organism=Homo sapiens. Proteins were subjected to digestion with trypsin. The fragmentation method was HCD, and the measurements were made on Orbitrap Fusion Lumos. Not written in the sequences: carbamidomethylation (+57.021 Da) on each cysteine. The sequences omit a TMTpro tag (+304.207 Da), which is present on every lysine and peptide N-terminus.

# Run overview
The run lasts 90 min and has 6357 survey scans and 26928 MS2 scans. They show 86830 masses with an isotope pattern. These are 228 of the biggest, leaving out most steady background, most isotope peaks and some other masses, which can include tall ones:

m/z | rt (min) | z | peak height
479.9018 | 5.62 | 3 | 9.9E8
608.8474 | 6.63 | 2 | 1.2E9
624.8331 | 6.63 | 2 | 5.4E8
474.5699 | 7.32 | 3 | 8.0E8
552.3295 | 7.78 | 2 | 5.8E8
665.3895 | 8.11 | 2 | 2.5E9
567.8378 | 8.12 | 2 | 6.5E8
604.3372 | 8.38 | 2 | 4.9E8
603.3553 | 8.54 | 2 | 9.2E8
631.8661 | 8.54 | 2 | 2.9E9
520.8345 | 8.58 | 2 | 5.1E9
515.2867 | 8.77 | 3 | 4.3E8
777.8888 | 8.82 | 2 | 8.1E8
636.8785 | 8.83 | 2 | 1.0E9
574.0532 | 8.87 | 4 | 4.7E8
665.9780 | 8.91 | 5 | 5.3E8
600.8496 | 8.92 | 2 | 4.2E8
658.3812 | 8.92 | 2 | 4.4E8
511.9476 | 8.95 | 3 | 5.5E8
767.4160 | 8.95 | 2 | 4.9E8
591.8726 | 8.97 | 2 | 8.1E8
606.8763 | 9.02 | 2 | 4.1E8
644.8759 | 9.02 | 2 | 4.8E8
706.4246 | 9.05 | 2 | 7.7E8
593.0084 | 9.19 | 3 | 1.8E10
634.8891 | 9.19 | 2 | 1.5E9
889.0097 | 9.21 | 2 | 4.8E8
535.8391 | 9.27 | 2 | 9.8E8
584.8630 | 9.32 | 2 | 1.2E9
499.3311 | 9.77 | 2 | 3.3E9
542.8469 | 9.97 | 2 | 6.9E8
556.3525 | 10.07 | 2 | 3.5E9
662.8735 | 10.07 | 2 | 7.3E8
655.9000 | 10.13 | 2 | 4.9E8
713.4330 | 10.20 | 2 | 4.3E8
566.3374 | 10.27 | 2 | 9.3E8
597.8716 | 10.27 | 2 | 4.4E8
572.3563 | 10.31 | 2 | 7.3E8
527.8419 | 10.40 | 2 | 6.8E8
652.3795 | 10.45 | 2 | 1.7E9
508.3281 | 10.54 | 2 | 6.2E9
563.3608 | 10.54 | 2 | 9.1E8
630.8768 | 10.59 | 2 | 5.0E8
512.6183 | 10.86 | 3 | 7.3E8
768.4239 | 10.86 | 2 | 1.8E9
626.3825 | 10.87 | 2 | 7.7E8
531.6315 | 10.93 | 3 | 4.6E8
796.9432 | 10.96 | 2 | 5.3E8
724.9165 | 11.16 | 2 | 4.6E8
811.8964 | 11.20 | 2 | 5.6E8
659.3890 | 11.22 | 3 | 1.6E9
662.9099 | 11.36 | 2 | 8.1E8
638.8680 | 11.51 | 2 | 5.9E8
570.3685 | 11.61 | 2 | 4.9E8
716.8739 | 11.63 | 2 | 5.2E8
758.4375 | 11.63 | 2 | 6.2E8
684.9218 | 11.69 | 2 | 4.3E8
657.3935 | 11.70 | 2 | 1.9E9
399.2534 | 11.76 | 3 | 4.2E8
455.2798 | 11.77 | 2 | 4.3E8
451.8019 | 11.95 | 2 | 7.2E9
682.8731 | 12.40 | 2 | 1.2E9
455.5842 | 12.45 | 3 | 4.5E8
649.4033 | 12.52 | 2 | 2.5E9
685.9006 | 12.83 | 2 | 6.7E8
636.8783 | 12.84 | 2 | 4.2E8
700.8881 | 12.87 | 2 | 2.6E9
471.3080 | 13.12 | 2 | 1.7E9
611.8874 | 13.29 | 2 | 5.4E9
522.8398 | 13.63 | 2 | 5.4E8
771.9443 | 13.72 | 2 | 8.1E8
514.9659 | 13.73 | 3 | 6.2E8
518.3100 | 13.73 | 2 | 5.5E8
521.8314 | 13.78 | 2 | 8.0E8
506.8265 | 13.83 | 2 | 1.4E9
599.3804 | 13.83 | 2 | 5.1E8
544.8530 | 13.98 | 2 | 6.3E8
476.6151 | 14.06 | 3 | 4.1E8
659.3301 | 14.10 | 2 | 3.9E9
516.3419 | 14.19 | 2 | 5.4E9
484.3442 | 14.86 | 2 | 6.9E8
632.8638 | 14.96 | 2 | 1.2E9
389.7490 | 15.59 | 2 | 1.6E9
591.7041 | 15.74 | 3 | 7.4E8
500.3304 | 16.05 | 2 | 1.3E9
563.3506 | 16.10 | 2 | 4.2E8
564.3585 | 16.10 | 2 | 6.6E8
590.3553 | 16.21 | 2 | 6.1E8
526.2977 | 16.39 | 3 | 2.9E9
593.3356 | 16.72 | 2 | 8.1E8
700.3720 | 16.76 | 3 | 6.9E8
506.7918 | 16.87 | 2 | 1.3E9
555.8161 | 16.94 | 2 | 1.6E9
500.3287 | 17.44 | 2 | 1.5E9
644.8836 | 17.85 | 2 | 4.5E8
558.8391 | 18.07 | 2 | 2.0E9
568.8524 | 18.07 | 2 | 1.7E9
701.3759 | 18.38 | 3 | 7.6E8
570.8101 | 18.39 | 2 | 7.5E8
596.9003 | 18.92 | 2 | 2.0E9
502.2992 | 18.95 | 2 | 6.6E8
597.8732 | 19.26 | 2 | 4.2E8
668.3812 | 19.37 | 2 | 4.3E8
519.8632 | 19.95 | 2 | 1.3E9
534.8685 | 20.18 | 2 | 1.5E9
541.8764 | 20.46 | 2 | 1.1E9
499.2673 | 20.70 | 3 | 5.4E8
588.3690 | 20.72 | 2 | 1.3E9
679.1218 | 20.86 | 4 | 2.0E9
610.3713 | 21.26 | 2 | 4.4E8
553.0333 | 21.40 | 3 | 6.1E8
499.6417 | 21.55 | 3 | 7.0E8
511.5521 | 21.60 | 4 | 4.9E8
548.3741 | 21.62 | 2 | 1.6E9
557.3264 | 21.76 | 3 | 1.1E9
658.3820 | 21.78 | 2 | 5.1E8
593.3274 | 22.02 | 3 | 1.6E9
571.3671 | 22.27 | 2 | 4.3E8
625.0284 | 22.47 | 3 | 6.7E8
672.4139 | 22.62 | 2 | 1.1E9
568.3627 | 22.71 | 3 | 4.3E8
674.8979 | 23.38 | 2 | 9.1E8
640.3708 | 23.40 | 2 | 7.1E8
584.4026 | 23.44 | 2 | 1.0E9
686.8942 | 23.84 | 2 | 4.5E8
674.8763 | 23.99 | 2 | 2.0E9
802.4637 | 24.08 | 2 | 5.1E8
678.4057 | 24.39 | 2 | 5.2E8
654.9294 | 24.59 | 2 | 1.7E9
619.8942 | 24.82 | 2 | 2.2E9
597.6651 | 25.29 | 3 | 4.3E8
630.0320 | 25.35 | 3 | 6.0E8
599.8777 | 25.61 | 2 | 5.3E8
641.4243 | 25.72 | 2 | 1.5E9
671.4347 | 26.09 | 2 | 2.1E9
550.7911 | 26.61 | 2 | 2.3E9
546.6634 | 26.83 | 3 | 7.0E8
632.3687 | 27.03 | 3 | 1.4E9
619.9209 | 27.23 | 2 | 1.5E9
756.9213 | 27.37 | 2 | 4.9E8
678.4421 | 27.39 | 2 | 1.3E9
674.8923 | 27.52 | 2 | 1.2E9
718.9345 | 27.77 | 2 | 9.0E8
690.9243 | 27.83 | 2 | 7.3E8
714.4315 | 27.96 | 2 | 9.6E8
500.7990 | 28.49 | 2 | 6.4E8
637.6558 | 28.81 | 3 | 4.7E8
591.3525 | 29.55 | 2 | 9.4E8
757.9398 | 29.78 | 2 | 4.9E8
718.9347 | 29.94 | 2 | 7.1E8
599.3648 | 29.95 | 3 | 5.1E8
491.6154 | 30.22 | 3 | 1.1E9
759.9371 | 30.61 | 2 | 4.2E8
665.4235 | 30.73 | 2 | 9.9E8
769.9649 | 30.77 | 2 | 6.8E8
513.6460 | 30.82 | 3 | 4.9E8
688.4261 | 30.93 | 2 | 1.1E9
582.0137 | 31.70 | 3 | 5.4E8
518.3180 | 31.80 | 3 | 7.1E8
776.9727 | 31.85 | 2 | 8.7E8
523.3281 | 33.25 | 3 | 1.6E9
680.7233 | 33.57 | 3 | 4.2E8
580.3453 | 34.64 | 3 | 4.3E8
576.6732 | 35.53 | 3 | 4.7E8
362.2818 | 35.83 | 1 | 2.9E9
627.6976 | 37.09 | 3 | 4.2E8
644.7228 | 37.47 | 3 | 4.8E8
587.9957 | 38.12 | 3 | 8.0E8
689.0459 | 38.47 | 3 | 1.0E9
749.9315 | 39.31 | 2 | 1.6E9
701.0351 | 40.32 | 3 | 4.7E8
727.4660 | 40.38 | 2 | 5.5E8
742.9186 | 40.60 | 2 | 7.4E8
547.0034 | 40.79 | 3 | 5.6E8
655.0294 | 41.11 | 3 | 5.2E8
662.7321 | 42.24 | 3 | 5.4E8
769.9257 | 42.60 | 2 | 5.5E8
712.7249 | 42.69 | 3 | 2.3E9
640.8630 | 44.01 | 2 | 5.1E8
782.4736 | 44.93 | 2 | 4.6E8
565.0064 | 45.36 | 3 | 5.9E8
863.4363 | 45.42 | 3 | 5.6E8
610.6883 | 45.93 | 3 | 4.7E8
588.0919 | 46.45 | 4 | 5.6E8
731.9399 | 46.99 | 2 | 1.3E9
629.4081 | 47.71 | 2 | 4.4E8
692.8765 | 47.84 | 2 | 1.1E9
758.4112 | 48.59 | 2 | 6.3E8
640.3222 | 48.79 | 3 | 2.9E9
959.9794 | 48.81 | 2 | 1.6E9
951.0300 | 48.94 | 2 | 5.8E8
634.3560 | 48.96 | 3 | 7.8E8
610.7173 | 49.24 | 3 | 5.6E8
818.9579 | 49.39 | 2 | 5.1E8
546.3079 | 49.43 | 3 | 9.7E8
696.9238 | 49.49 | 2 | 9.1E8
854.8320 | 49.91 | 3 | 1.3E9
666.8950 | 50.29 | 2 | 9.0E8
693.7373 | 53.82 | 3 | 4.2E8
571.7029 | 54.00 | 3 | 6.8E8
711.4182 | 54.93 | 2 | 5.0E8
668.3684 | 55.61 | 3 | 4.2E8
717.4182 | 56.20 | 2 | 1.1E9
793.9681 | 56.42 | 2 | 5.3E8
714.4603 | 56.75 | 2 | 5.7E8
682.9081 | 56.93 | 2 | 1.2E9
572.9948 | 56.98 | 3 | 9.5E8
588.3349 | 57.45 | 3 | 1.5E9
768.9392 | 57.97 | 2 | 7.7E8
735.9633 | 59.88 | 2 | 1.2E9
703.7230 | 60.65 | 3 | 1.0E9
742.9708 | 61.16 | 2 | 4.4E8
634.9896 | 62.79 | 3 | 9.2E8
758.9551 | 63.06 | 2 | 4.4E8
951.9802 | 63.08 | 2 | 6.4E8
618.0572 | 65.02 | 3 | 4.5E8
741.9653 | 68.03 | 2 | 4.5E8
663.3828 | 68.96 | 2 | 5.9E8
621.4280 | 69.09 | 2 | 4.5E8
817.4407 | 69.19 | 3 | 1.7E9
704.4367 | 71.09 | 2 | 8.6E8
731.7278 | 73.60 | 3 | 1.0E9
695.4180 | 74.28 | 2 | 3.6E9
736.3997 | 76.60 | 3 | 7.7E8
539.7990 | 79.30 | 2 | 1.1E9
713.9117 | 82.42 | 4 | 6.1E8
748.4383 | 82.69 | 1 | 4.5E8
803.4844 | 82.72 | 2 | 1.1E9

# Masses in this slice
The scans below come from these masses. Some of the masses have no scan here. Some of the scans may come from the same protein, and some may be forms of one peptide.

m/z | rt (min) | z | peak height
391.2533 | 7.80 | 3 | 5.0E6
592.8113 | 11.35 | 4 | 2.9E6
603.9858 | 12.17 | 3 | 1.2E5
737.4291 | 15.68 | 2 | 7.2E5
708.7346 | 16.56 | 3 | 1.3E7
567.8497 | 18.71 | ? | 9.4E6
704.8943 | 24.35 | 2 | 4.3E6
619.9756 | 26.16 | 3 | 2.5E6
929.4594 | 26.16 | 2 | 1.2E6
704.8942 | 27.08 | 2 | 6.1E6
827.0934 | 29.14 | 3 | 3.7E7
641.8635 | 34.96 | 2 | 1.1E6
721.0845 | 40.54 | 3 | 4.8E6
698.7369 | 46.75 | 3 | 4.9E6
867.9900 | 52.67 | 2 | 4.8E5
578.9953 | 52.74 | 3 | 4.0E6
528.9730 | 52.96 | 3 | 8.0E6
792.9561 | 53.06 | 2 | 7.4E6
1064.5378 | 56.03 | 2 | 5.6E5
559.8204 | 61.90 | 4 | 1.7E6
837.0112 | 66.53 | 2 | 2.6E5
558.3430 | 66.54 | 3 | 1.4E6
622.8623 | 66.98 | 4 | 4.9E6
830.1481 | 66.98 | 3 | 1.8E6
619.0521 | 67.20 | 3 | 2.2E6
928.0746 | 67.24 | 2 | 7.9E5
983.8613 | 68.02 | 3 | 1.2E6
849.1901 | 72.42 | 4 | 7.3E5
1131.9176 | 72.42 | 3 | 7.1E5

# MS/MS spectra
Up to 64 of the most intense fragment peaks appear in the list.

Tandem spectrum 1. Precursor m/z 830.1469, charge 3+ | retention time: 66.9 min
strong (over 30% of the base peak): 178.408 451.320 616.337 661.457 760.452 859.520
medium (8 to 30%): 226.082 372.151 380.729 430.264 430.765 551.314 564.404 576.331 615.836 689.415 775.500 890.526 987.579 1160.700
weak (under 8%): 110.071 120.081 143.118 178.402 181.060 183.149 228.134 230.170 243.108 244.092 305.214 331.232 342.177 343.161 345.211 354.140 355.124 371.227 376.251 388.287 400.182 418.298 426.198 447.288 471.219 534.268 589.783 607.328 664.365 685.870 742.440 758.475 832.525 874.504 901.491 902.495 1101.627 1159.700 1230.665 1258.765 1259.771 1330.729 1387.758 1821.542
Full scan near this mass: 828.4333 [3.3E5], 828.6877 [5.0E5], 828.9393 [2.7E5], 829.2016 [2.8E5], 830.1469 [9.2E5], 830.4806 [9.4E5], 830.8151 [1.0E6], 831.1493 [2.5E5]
Sequences that fit: {"AAELAVQNEVGLVDNPLK": 0.99}
From: DnaJ homolog subfamily C member 17 (DNAJC17, Q9NVM6)
Annotation:
760.452 → b5
661.457 → y3
859.520 → b6
451.320 → y1
689.415 → b4
890.526 → y5
576.331 → b3
987.579 → b7
775.500 → y4
564.404 → y2
226.082 → internal-NE-H2O
372.151 → internal-QNE
1160.700 → y8 isotope
243.108 → internal-QN
1159.700 → y8
1230.665 → b9
305.214 → intact tag
331.232 → y3²⁺
228.134 → internal-VQ
244.092 → internal-NE
447.288 → b2
376.251 → b1
471.219 → internal-VQNE
400.182 → internal-NEVG
426.198 → internal-VDNP
342.177 → internal-VQN
1259.771 → y9 isotope
354.140 → internal-QNE-H2O
343.161 → internal-NEV
1258.765 → y9
1101.627 → b8
758.475 → y4-NH3
742.440 → b5-H2O

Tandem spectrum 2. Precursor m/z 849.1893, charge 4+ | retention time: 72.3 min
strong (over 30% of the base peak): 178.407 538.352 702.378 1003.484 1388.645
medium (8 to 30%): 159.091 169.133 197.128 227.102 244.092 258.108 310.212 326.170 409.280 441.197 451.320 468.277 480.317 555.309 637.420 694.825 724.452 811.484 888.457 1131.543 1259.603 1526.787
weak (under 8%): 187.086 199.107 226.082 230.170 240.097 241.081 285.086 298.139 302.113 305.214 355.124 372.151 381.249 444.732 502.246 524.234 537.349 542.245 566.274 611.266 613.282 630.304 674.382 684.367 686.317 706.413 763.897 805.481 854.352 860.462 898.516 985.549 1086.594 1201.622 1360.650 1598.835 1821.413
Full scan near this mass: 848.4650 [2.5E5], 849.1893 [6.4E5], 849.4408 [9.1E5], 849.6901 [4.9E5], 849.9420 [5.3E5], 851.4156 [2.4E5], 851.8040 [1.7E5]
Sequences that fit: {"YSFWDQQEPVIVAPEVDTSSSSVSK": 0.99}
From: Kinesin-like protein KIF13B (KIF13B, Q9NQT8)
Annotation:
538.352 → y2
702.378 → b3
1003.484 → b5
1388.645 → b8
888.457 → b4
451.320 → y1
637.420 → y3
169.133 → internal-PV-CO
1131.543 → b6
310.212 → y3-H2O²⁺
724.452 → y4
441.197 → internal-PEVD
468.277 → b1
197.128 → internal-PV
159.091 → Imm-W
227.102 → internal-EP
1259.603 → b7
811.484 → y5
555.309 → b2
480.317 → internal-PVIVA
1526.787 → y12
244.092 → internal-DQ
409.280 → internal-PVIV
326.170 → internal-EPV
258.108 → internal-QE
898.516 → y6
240.097 → internal-QE-H2O
763.897 → y12²⁺
1201.622 → y9
302.113 → internal-WD
860.462 → a4
985.549 → y7
684.367 → b3-H2O
372.151 → internal-DQQ
542.245 → internal-PEVDT
381.249 → internal-IVAP
1086.594 → y8
199.107 → internal-EP-CO
298.139 → internal-APE
305.214 → intact tag
1360.650 → a8
674.382 → a3

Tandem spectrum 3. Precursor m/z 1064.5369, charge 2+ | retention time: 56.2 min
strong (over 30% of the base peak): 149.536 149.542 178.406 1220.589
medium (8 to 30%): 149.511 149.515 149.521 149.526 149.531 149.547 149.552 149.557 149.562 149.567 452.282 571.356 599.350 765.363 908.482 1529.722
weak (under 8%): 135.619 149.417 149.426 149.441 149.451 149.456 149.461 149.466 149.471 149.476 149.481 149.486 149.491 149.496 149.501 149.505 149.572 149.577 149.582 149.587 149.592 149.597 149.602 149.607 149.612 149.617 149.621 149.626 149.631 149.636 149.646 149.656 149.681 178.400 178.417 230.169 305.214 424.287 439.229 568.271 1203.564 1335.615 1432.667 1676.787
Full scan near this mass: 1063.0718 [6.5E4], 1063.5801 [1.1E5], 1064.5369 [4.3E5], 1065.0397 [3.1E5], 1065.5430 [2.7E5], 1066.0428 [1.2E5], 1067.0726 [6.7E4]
Sequences that fit: {"FFPPDPGQLQEEYTR": 0.99}
From: FERM, ARHGEF and pleckstrin domain-containing protein 2 (FARP2, O94887)
Annotation:
1220.589 → y10
452.282 → b1
599.350 → b2
1529.722 → y13
908.482 → b5
765.363 → y13²⁺
571.356 → a2
424.287 → a1
1432.667 → y12
1676.787 → y14
305.214 → intact tag
1203.564 → y10-NH3
568.271 → y4
439.229 → y3
1335.615 → y11

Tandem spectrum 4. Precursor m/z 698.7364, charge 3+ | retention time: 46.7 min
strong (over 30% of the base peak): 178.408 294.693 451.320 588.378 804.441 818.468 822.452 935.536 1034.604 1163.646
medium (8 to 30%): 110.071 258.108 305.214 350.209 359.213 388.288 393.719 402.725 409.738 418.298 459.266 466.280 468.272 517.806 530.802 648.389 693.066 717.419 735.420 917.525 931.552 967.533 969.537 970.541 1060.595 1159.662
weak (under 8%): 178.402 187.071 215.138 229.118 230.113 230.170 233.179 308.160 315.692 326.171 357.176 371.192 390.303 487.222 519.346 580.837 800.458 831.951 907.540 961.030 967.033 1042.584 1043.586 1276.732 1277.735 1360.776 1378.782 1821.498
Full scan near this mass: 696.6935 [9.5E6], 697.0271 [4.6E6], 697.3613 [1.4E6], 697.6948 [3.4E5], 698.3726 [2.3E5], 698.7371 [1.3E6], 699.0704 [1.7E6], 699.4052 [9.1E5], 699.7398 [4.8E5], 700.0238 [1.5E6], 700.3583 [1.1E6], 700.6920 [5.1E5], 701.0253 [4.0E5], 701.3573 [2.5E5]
Sequences that fit: {"ITESSLVEITEHK": 0.99}
From: Protein SCAF11 (SCAF11, Q99590)
Annotation:
451.320 → y1
588.378 → y2
822.452 → b5
935.536 → b6
818.468 → y4
294.693 → y2²⁺
1163.646 → b8
804.441 → b5-H2O
1034.604 → b7
717.419 → y3
418.298 → b1
931.552 → y5
1060.595 → y6
409.738 → y4²⁺
648.389 → b3
110.071 → Imm-H
917.525 → b6-H2O
305.214 → intact tag
735.420 → b4
466.280 → y5²⁺
350.209 → y3-H2O²⁺
693.066 → precursor-NH3³⁺
530.802 → y6²⁺
359.213 → y3²⁺
1159.662 → y7
519.346 → b2
1277.735 → b9 isotope
229.118 → internal-VE
1043.586 → y6-H2O isotope
1276.732 → b9
215.138 → internal-IT
907.540 → a6
390.303 → a1
1042.584 → y6-H2O
800.458 → y4-H2O

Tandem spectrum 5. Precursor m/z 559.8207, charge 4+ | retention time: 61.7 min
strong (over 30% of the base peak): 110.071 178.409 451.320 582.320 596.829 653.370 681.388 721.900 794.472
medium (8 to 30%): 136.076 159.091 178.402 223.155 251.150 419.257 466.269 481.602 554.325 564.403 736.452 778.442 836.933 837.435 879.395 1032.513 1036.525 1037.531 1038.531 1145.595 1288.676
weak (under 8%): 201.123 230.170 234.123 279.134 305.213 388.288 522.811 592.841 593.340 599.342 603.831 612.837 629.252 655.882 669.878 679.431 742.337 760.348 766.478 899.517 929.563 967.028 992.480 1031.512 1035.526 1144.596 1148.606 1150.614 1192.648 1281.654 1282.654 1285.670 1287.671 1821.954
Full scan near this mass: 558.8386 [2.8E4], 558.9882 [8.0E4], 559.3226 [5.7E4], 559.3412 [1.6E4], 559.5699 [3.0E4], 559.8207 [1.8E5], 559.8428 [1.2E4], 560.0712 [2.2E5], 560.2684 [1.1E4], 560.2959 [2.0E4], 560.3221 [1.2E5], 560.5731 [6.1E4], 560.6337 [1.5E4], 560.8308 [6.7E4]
Sequences that fit: no reliable match

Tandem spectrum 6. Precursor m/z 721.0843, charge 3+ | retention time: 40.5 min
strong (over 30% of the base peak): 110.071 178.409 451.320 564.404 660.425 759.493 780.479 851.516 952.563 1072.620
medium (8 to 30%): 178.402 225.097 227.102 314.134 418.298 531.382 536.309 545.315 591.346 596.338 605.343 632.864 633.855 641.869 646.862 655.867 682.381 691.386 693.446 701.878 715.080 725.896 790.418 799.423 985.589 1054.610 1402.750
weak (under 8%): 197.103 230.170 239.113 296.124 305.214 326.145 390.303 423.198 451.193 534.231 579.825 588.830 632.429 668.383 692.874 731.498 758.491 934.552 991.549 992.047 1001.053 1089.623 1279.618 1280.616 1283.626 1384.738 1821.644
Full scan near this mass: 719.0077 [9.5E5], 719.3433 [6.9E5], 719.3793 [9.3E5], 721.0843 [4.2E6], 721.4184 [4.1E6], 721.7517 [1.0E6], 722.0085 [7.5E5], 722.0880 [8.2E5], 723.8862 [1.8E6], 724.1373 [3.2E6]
Sequences that fit: {"ILEVPESHTASELK": 0.99}
From: Meiosis regulator and mRNA stability factor 1 (MARF1, Q9Y4F3)
Annotation:
759.493 → b4
660.425 → b3
851.516 → y5
780.479 → y4
952.563 → y6
110.071 → Imm-H
451.320 → y1
564.404 → y2
1072.620 → b7
418.298 → b1
655.867 → b9²⁺
646.862 → b9-H2O²⁺
715.080 → precursor-H2O³⁺
985.589 → b6
701.878 → y10²⁺
605.343 → b8²⁺
1054.610 → b7-H2O
693.446 → y3
682.381 → b10-H2O²⁺
1402.750 → y10
596.338 → b8-H2O²⁺
531.382 → b2
314.134 → internal-PES
536.309 → y7-H2O²⁺
225.097 → internal-SH
799.423 → b12²⁺
227.102 → internal-PE
691.386 → b10²⁺
725.896 → b11-H2O²⁺
545.315 → y7²⁺
790.418 → b12-H2O²⁺
305.214 → intact tag
390.303 → a1
692.874 → y10-H2O²⁺
731.498 → a4
588.830 → y8²⁺
934.552 → y6-H2O
579.825 → y8-H2O²⁺
239.113 → internal-HT
197.103 → internal-SH-CO
1089.623 → y7
326.145 → internal-SHT
632.429 → a3
1384.738 → y10-H2O
296.124 → internal-PES-H2O
451.193 → internal-PESH

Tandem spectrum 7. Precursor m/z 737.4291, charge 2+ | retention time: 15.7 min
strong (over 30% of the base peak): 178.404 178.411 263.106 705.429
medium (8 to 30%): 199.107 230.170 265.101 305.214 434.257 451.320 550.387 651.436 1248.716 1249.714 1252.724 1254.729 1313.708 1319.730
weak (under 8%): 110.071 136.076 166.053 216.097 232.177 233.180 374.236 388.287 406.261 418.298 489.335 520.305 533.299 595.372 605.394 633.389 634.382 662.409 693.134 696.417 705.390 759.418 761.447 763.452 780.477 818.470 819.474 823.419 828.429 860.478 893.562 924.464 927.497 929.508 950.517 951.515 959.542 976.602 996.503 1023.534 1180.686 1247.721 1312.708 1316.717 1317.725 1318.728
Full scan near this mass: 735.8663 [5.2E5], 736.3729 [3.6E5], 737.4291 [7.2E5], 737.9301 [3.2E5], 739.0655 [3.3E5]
Sequences that fit: {"EM(+15.99)LETVK": 0.90}
From: Eukaryotic translation initiation factor 4 gamma 3 (EIF4G3, O43432)
Annotation:
705.429 → precursor-CH4SO²⁺
451.320 → y1
305.214 → intact tag
434.257 → b1
651.436 → y3
550.387 → y2
759.418 → b4-CH4SO
406.261 → a1
1023.534 → b6
780.477 → y4
959.542 → b6-CH4SO
893.562 → y5
924.464 → b5
976.602 → y6-CH4SO
763.452 → y4-NH3
823.419 → b4

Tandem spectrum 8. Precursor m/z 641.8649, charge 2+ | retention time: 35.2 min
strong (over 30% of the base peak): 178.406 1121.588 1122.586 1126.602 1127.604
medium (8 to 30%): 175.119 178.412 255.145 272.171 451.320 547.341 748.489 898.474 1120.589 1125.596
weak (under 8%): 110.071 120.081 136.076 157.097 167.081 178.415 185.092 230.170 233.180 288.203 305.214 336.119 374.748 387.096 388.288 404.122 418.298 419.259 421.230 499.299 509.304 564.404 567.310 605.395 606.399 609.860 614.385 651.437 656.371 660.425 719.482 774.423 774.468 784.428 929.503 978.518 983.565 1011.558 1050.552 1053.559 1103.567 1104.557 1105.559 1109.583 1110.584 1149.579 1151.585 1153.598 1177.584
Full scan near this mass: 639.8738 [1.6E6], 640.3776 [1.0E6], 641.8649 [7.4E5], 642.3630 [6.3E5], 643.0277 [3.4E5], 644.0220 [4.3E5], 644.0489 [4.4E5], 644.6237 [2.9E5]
Sequences that fit: {"GFFQGGIPR": 0.90}
From: Mitochondrial glycine transporter (SLC25A38, Q96DW6)
Annotation:
898.474 → b6
255.145 → y2-NH3
272.171 → y2
175.119 → y1
120.081 → Imm-F
1011.558 → b7
305.214 → intact tag
509.304 → b2
983.565 → a7
656.371 → b3
774.423 → y7
499.299 → y5
784.428 → b4

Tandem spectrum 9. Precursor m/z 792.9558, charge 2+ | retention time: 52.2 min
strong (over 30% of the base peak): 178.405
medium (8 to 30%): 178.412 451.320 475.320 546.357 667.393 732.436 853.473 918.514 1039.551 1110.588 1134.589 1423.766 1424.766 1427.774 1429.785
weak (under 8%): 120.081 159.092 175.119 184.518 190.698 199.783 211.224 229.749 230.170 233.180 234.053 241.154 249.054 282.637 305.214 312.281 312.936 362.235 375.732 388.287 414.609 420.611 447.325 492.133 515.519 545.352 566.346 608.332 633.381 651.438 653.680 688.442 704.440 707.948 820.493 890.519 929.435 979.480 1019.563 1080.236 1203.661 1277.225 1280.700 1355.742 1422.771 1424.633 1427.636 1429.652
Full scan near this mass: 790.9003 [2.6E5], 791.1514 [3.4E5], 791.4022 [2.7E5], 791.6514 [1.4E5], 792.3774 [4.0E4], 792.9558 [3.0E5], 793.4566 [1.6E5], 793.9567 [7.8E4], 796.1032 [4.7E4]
Sequences that fit: {"GIAWWTDK": 0.99}
From: Cell cycle control protein 50A (TMEM30A, Q9NV96)
Annotation:
451.320 → y1
546.357 → b3
732.436 → b4
853.473 → y4
475.320 → b2
1134.589 → b7
667.393 → y3
1110.588 → y6
918.514 → b5
1039.551 → y5
362.235 → b1
566.346 → y2
704.440 → a4
447.325 → a2
305.214 → intact tag
1019.563 → b6
890.519 → a5
159.092 → Imm-W

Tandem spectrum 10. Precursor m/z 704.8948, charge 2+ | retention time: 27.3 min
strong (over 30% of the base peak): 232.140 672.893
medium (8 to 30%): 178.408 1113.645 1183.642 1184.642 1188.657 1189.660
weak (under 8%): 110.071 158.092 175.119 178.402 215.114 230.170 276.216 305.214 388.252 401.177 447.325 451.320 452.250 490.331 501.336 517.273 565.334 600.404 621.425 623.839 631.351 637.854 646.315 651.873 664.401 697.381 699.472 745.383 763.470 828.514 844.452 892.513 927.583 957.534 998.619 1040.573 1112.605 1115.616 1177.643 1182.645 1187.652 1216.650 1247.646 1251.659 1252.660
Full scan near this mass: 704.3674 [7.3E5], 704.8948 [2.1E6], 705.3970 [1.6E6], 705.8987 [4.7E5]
Sequences that fit: {"M(+15.99)LVVEVAN(+0.98)GR": 0.99}
From: tRNA-splicing endonuclease subunit Sen34 (TSEN34, Q9BSV6)
Annotation:
672.893 → precursor-CH4SO²⁺
232.140 → y2
1113.645 → b8-CH4SO
828.514 → b5-CH4SO
600.404 → b3-CH4SO
517.273 → y5
957.534 → y9
664.401 → b3
892.513 → b5
699.472 → b4-CH4SO
745.383 → y7
1177.643 → b8
175.119 → y1
844.452 → y8
501.336 → b2-CH4SO
452.250 → b1
927.583 → b6-CH4SO
763.470 → b4
215.114 → y2-NH3
565.334 → b2
158.092 → y1-NH3
646.315 → y6
305.214 → intact tag
998.619 → b7-CH4SO
401.177 → y4-NH3
1216.650 → b9-H2O

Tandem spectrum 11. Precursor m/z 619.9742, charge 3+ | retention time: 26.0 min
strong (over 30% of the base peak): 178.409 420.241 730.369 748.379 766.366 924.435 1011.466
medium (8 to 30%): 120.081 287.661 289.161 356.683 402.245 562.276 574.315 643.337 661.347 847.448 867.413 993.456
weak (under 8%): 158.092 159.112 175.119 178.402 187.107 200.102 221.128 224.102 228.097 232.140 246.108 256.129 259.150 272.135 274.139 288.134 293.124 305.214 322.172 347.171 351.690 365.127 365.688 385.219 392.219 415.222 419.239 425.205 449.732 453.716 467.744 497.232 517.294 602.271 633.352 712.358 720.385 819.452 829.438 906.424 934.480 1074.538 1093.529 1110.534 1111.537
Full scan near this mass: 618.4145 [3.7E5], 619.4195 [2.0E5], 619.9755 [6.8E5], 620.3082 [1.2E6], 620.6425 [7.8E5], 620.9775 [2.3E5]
Sequences that fit: {"DPGSSVSGTFGCLGGR": 0.99}
From: Netrin receptor UNC5B (UNC5B, Q8IZJ1)
Annotation:
420.241 → b1
730.369 → b5-H2O
1011.466 → y10
748.379 → b5
766.366 → y7
924.435 → y9
643.337 → b4-H2O
574.315 → b3
993.456 → y10-H2O
661.347 → b4
120.081 → Imm-F
289.161 → y3
867.413 → y8
562.276 → y5
402.245 → y4
847.448 → b6
159.112 → internal-SV-CO
906.424 → y9-H2O
175.119 → y1
720.385 → a5
425.205 → y8-H2O²⁺
829.438 → b6-H2O
633.352 → a4
1074.538 → b9-H2O
453.716 → y9-H2O²⁺
232.140 → y2
228.097 → internal-SGT-H2O
819.452 → a6
246.108 → internal-SGT
934.480 → b7
365.127 → internal-FGC
272.135 → y3-NH3
274.139 → internal-SSV
385.219 → y4-NH3
256.129 → internal-SSV-H2O
602.271 → y6-NH3
187.107 → internal-SV
158.092 → y1-NH3
1111.537 → y11 isotope
497.232 → y10-H2O²⁺
1110.534 → y11
517.294 → b2
305.214 → intact tag

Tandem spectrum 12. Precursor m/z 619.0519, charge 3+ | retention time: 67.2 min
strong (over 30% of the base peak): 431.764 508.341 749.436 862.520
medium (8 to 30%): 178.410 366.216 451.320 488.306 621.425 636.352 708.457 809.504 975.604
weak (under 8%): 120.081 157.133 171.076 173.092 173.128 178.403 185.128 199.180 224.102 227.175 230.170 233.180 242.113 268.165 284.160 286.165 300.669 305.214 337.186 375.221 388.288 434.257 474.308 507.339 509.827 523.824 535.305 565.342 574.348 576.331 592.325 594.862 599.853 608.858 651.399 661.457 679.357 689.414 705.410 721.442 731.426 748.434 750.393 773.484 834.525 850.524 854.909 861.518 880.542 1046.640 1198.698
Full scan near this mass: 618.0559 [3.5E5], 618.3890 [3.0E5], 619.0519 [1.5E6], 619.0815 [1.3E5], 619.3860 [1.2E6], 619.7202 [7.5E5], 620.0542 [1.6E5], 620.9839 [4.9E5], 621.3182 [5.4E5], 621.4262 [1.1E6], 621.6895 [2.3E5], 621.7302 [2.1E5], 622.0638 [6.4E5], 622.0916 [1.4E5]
Sequences that fit: {"ETTLLLATSLGK": 0.99}
From: Meiosis regulator and mRNA stability factor 1 (MARF1, Q9Y4F3)
Annotation:
862.520 → b5
508.341 → y2
749.436 → b4
621.425 → y3
636.352 → b3
451.320 → y1
708.457 → y4
975.604 → b6
809.504 → y5
1046.640 → b7
880.542 → y6
731.426 → b4-H2O
721.442 → a4
305.214 → intact tag
535.305 → b2
434.257 → b1
834.525 → a5
199.180 → internal-LL-CO
157.133 → internal-LA-CO
173.092 → internal-AT
227.175 → internal-LL
185.128 → internal-LA

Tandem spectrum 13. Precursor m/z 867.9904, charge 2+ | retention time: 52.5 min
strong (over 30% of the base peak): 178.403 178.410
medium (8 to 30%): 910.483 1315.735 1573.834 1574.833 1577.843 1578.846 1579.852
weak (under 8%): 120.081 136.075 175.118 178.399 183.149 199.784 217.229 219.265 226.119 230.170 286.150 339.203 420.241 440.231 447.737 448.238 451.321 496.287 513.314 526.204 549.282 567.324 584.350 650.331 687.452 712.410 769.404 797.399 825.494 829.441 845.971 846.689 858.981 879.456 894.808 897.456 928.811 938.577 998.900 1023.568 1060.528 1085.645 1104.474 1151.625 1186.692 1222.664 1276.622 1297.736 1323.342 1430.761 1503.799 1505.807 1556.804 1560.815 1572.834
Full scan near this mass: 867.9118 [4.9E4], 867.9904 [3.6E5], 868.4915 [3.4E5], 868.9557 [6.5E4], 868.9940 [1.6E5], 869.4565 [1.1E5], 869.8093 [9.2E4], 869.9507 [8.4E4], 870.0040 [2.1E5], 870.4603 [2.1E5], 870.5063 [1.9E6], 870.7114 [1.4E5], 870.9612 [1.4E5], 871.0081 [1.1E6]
Sequences that fit: {"DETFLLQAPLQR": 0.99}
From: Transcription initiation factor TFIID subunit 4 (TAF4, O00268)
Annotation:
1315.735 → y11
910.483 → b5
797.399 → b4
1023.568 → b6
496.287 → y4-NH3
513.314 → y4
175.118 → y1
1222.664 → b8
1151.625 → b7
420.241 → b1
825.494 → y7
1186.692 → y10
1085.645 → y9
712.410 → y6
584.350 → y5
938.577 → y8
650.331 → b3
858.981 → precursor-H2O²⁺
120.081 → Imm-F
549.282 → b2
286.150 → y2-NH3
567.324 → y5-NH3
769.404 → a4
1297.736 → y11-H2O
339.203 → internal-PLQ

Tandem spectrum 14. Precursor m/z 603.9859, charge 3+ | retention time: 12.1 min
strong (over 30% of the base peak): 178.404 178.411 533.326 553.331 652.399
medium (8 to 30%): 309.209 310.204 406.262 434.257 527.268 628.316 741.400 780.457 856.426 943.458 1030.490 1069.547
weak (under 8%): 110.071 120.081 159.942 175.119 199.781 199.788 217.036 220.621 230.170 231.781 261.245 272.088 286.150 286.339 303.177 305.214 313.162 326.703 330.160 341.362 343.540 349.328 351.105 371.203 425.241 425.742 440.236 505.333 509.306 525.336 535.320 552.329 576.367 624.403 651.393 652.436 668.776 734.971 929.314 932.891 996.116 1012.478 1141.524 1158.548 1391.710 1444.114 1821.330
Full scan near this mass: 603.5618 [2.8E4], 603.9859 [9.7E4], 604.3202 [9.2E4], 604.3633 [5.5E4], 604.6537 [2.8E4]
Sequences that fit: {"TFVQSSDLTSHQR": 0.99}
From: Zinc finger protein 322 (ZNF322, Q6U7Q0)
Annotation:
553.331 → b2
652.399 → b3
1030.490 → y9
628.316 → y5
741.400 → y6
943.458 → y8
406.262 → b1
527.268 → y4
856.426 → y7
1069.547 → b7
780.457 → b4
624.403 → a3
175.119 → y1
535.320 → b2-H2O
303.177 → y2
305.214 → intact tag
1158.548 → y10
120.081 → Imm-F
440.236 → y3
1141.524 → y10-NH3
525.336 → a2
1012.478 → y9-H2O
110.071 → Imm-H
286.150 → y2-NH3
371.203 → y6²⁺
220.621 → y3²⁺

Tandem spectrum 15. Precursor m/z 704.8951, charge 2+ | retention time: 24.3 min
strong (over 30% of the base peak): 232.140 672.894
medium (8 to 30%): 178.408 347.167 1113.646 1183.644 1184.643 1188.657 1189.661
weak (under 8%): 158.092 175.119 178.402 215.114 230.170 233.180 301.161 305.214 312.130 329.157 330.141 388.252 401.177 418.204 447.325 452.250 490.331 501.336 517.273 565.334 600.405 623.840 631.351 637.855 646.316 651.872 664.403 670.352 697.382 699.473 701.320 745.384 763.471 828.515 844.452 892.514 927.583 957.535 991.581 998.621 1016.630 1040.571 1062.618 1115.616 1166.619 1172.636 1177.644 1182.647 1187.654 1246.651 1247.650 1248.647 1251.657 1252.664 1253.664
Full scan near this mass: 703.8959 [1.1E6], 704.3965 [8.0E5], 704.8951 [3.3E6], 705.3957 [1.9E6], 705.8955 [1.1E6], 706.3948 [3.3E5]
Same precursor as scan 10, but 3 min earlier. The peaks in common include scan 10's b8, y1, y2, y5, y6, y7, y8 and y9.
Sequences that fit: {"M(+15.99)LVVEVAN(+0.98)GR": 0.99}
From: tRNA-splicing endonuclease subunit Sen34 (TSEN34, Q9BSV6)
Annotation:
672.894 → precursor-CH4SO²⁺
232.140 → y2
1113.646 → b8-CH4SO
347.167 → y3
828.515 → b5-CH4SO
600.405 → b3-CH4SO
517.273 → y5
892.514 → b5
664.403 → b3
927.583 → b6-CH4SO
699.473 → b4-CH4SO
175.119 → y1
957.535 → y9
1177.644 → b8
998.621 → b7-CH4SO
501.336 → b2-CH4SO
565.334 → b2
763.471 → b4
452.250 → b1
330.141 → y3-NH3
745.384 → y7
844.452 → y8
329.157 → y3-H2O
991.581 → b6
418.204 → y4
215.114 → y2-NH3
401.177 → y4-NH3
305.214 → intact tag
158.092 → y1-NH3
646.316 → y6
1062.618 → b7

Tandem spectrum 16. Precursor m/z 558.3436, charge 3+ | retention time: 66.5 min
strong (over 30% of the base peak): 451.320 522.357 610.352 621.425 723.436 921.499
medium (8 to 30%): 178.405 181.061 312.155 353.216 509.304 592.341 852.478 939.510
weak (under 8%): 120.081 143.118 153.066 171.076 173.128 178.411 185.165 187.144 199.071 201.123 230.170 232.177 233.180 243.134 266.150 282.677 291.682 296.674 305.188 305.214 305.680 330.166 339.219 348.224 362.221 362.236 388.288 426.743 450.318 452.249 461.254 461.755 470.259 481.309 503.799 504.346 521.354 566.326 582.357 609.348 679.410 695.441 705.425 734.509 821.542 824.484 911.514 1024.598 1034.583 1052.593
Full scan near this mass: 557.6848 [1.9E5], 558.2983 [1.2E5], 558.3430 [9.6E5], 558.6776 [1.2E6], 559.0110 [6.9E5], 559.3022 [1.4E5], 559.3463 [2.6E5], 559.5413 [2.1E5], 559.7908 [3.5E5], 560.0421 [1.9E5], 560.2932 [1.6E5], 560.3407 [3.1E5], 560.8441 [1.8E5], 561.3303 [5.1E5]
Sequences that fit: {"GFTIESLVAK": 0.99}
From: Homeobox protein EMX1 (EMX1, Q04741)
Annotation:
522.357 → y2
610.352 → b3
451.320 → y1
921.499 → b6-H2O
723.436 → b4
621.425 → y3
939.510 → b6
592.341 → b3-H2O
852.478 → b5
509.304 → b2
312.155 → internal-IES-H2O
173.128 → internal-SL-CO
305.214 → intact tag
695.441 → a4
705.425 → b4-H2O
821.542 → y5
362.236 → b1
1052.593 → b7
1034.583 → b7-H2O
734.509 → y4
582.357 → a3
243.134 → internal-IE
120.081 → Imm-F
911.514 → a6
481.309 → a2
201.123 → internal-SL
1024.598 → a7
824.484 → a5
504.346 → y2-H2O
330.166 → internal-IES

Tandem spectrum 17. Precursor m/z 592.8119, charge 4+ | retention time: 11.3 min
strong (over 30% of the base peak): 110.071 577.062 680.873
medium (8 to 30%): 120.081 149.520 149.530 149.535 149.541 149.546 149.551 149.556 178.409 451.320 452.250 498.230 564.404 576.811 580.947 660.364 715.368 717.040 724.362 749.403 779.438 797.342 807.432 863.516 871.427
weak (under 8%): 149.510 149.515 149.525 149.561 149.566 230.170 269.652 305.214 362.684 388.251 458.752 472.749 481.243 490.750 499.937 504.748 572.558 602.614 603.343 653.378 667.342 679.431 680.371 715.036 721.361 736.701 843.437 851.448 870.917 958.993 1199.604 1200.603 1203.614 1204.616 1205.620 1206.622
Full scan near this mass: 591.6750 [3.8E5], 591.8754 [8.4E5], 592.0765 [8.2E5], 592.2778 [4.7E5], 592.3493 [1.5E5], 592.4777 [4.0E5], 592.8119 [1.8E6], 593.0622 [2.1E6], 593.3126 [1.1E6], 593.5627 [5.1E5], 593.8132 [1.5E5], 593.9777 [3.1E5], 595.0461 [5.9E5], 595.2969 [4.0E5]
Sequences that fit: {"M(+15.99)SQGFHPERDPSDLK": 0.99}
From: Eukaryotic translation initiation factor 4 gamma 3 (EIF4G3, O43432)
Annotation:
680.873 → y9²⁺
577.062 → precursor-CH4SO⁴⁺ isotope
110.071 → Imm-H
451.320 → y1
576.811 → precursor-CH4SO⁴⁺
564.404 → y2
871.427 → b5
807.432 → b5-CH4SO
120.081 → Imm-F
660.364 → b4-CH4SO
863.516 → y5
749.403 → y10²⁺
724.362 → b4
498.230 → internal-PERD
452.250 → b1
499.937 → y10³⁺
843.437 → a5
305.214 → intact tag
851.448 → y12²⁺
679.431 → y3
667.342 → b3
958.993 → y14²⁺
504.748 → b6²⁺
603.343 → b3-CH4SO

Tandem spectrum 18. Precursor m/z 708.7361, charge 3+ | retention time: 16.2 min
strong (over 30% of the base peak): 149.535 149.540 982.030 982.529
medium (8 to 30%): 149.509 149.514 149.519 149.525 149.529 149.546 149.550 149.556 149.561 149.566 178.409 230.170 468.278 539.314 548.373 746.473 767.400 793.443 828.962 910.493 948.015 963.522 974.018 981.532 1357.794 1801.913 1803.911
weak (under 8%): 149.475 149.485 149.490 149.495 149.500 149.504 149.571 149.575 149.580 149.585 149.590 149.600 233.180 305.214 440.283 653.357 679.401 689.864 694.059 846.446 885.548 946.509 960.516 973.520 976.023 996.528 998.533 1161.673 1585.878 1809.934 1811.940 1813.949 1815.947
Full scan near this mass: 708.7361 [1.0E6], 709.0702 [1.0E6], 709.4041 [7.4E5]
Sequences that fit: {"YAGGNPVCVRPTPK": 0.99}
From: PCNA-associated factor (PCLAF, Q15004)
Annotation:
767.400 → b5
468.278 → b1
548.373 → y2
746.473 → y4
828.962 → y13²⁺
1357.794 → y9
793.443 → y12²⁺
539.314 → b2
963.522 → b7
689.864 → b10²⁺
305.214 → intact tag
440.283 → a1
679.401 → y9²⁺
846.446 → b6-H2O
1161.673 → y7
885.548 → y5-NH3
653.357 → b4
1585.878 → y12

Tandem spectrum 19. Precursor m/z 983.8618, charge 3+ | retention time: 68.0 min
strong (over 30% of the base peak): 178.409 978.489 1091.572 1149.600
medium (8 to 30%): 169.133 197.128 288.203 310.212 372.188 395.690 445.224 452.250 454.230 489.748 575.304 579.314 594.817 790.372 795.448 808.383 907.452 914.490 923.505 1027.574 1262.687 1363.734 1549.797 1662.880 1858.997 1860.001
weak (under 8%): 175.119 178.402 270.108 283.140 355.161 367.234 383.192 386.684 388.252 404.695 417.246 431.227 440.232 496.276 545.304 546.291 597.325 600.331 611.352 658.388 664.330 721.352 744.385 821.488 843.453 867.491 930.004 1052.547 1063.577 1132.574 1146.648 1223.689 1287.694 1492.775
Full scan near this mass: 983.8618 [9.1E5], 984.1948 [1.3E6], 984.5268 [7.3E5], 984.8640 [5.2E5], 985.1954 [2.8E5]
Sequences that fit: {"M(+15.99)PDGSVALPVLGETLPEQHLQELR": 0.99}
From: tRNA wybutosine-synthesizing protein 2 homolog (TRMT12, Q53H54)
Annotation:
1149.600 → y9
1091.572 → b8
978.489 → b7
452.250 → b1
1549.797 → y13
169.133 → internal-PV-CO
1027.574 → b8-CH4SO
914.490 → b7-CH4SO
808.383 → b5
575.304 → y9²⁺
1363.734 → y11
1860.001 → y16 isotope
790.372 → b5-H2O
907.452 → b6
1262.687 → y10
1858.997 → y16
310.212 → internal-LPV
1662.880 → y14
197.128 → internal-PV
923.505 → y7
795.448 → y6
288.203 → y2
658.388 → y5
545.304 → y4
1492.775 → y12
1287.694 → b10
496.276 → internal-PVLGE
721.352 → b4
270.108 → internal-PDG
355.161 → internal-PEQ
664.330 → b3
843.453 → b6-CH4SO
930.004 → y16²⁺
367.234 → internal-PVLG
744.385 → b5-CH4SO
1132.574 → y9-NH3
175.119 → y1
1052.547 → y8
417.246 → y3
597.325 → internal-PVLGET
600.331 → b3-CH4SO
1223.689 → b10-CH4SO
1063.577 → a8

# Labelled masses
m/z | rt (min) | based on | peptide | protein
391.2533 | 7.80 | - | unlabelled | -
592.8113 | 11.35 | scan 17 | M(+15.99)SQGFHPERDPSDLK | EIF4G3
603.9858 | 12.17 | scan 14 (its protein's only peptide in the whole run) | TFVQSSDLTSHQR | ZNF322 (rests on one peptide)
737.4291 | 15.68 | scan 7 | EM(+15.99)LETVK | EIF4G3
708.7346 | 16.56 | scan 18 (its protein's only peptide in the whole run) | YAGGNPVCVRPTPK | PCLAF (rests on one peptide)
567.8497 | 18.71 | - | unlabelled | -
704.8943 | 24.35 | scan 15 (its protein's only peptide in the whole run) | M(+15.99)LVVEVAN(+0.98)GR | TSEN34 (rests on one peptide)
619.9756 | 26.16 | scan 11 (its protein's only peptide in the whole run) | DPGSSVSGTFGCLGGR | UNC5B (rests on one peptide)
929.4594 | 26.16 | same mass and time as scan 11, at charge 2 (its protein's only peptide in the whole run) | DPGSSVSGTFGCLGGR | UNC5B (rests on one peptide)
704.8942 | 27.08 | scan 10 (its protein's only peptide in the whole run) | M(+15.99)LVVEVAN(+0.98)GR | TSEN34 (rests on one peptide)
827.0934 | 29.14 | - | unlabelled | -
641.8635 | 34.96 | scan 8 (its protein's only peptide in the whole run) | GFFQGGIPR | SLC25A38 (rests on one peptide)
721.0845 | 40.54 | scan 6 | ILEVPESHTASELK | MARF1
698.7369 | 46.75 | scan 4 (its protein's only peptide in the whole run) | ITESSLVEITEHK | SCAF11 (rests on one peptide)
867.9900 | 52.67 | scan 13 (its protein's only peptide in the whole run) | DETFLLQAPLQR | TAF4 (rests on one peptide)
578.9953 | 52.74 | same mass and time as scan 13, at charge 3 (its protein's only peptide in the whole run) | DETFLLQAPLQR | TAF4 (rests on one peptide)
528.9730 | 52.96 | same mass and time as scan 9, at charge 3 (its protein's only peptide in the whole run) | GIAWWTDK | TMEM30A (rests on one peptide)
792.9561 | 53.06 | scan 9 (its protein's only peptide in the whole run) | GIAWWTDK | TMEM30A (rests on one peptide)
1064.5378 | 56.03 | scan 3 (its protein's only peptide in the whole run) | FFPPDPGQLQEEYTR | FARP2 (rests on one peptide)
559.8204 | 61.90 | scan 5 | unlabelled | -
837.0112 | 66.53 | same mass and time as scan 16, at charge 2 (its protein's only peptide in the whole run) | GFTIESLVAK | EMX1 (rests on one peptide)
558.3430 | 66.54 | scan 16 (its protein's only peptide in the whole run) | GFTIESLVAK | EMX1 (rests on one peptide)
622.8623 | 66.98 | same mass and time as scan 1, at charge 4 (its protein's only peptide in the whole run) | AAELAVQNEVGLVDNPLK | DNAJC17 (rests on one peptide)
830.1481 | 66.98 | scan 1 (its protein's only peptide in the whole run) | AAELAVQNEVGLVDNPLK | DNAJC17 (rests on one peptide)
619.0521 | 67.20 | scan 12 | ETTLLLATSLGK | MARF1
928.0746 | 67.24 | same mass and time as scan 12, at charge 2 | ETTLLLATSLGK | MARF1
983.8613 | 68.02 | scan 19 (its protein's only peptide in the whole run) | M(+15.99)PDGSVALPVLGETLPEQHLQELR | TRMT12 (rests on one peptide)
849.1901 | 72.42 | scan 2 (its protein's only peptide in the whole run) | YSFWDQQEPVIVAPEVDTSSSSVSK | KIF13B (rests on one peptide)
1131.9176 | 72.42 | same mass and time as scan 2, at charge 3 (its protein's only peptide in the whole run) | YSFWDQQEPVIVAPEVDTSSSSVSK | KIF13B (rests on one peptide)

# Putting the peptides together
- Scans 6 and 12: 2 peptides of Meiosis regulator and mRNA stability factor 1 (MARF1, Q9Y4F3). These scans cover residues 319-330 and 1585-1598 of its 1742 residues.
- Scans 7 and 17: 2 peptides of Eukaryotic translation initiation factor 4 gamma 3 (EIF4G3, O43432). These scans cover residues 548-562 and 1172-1178 of its 1585 residues.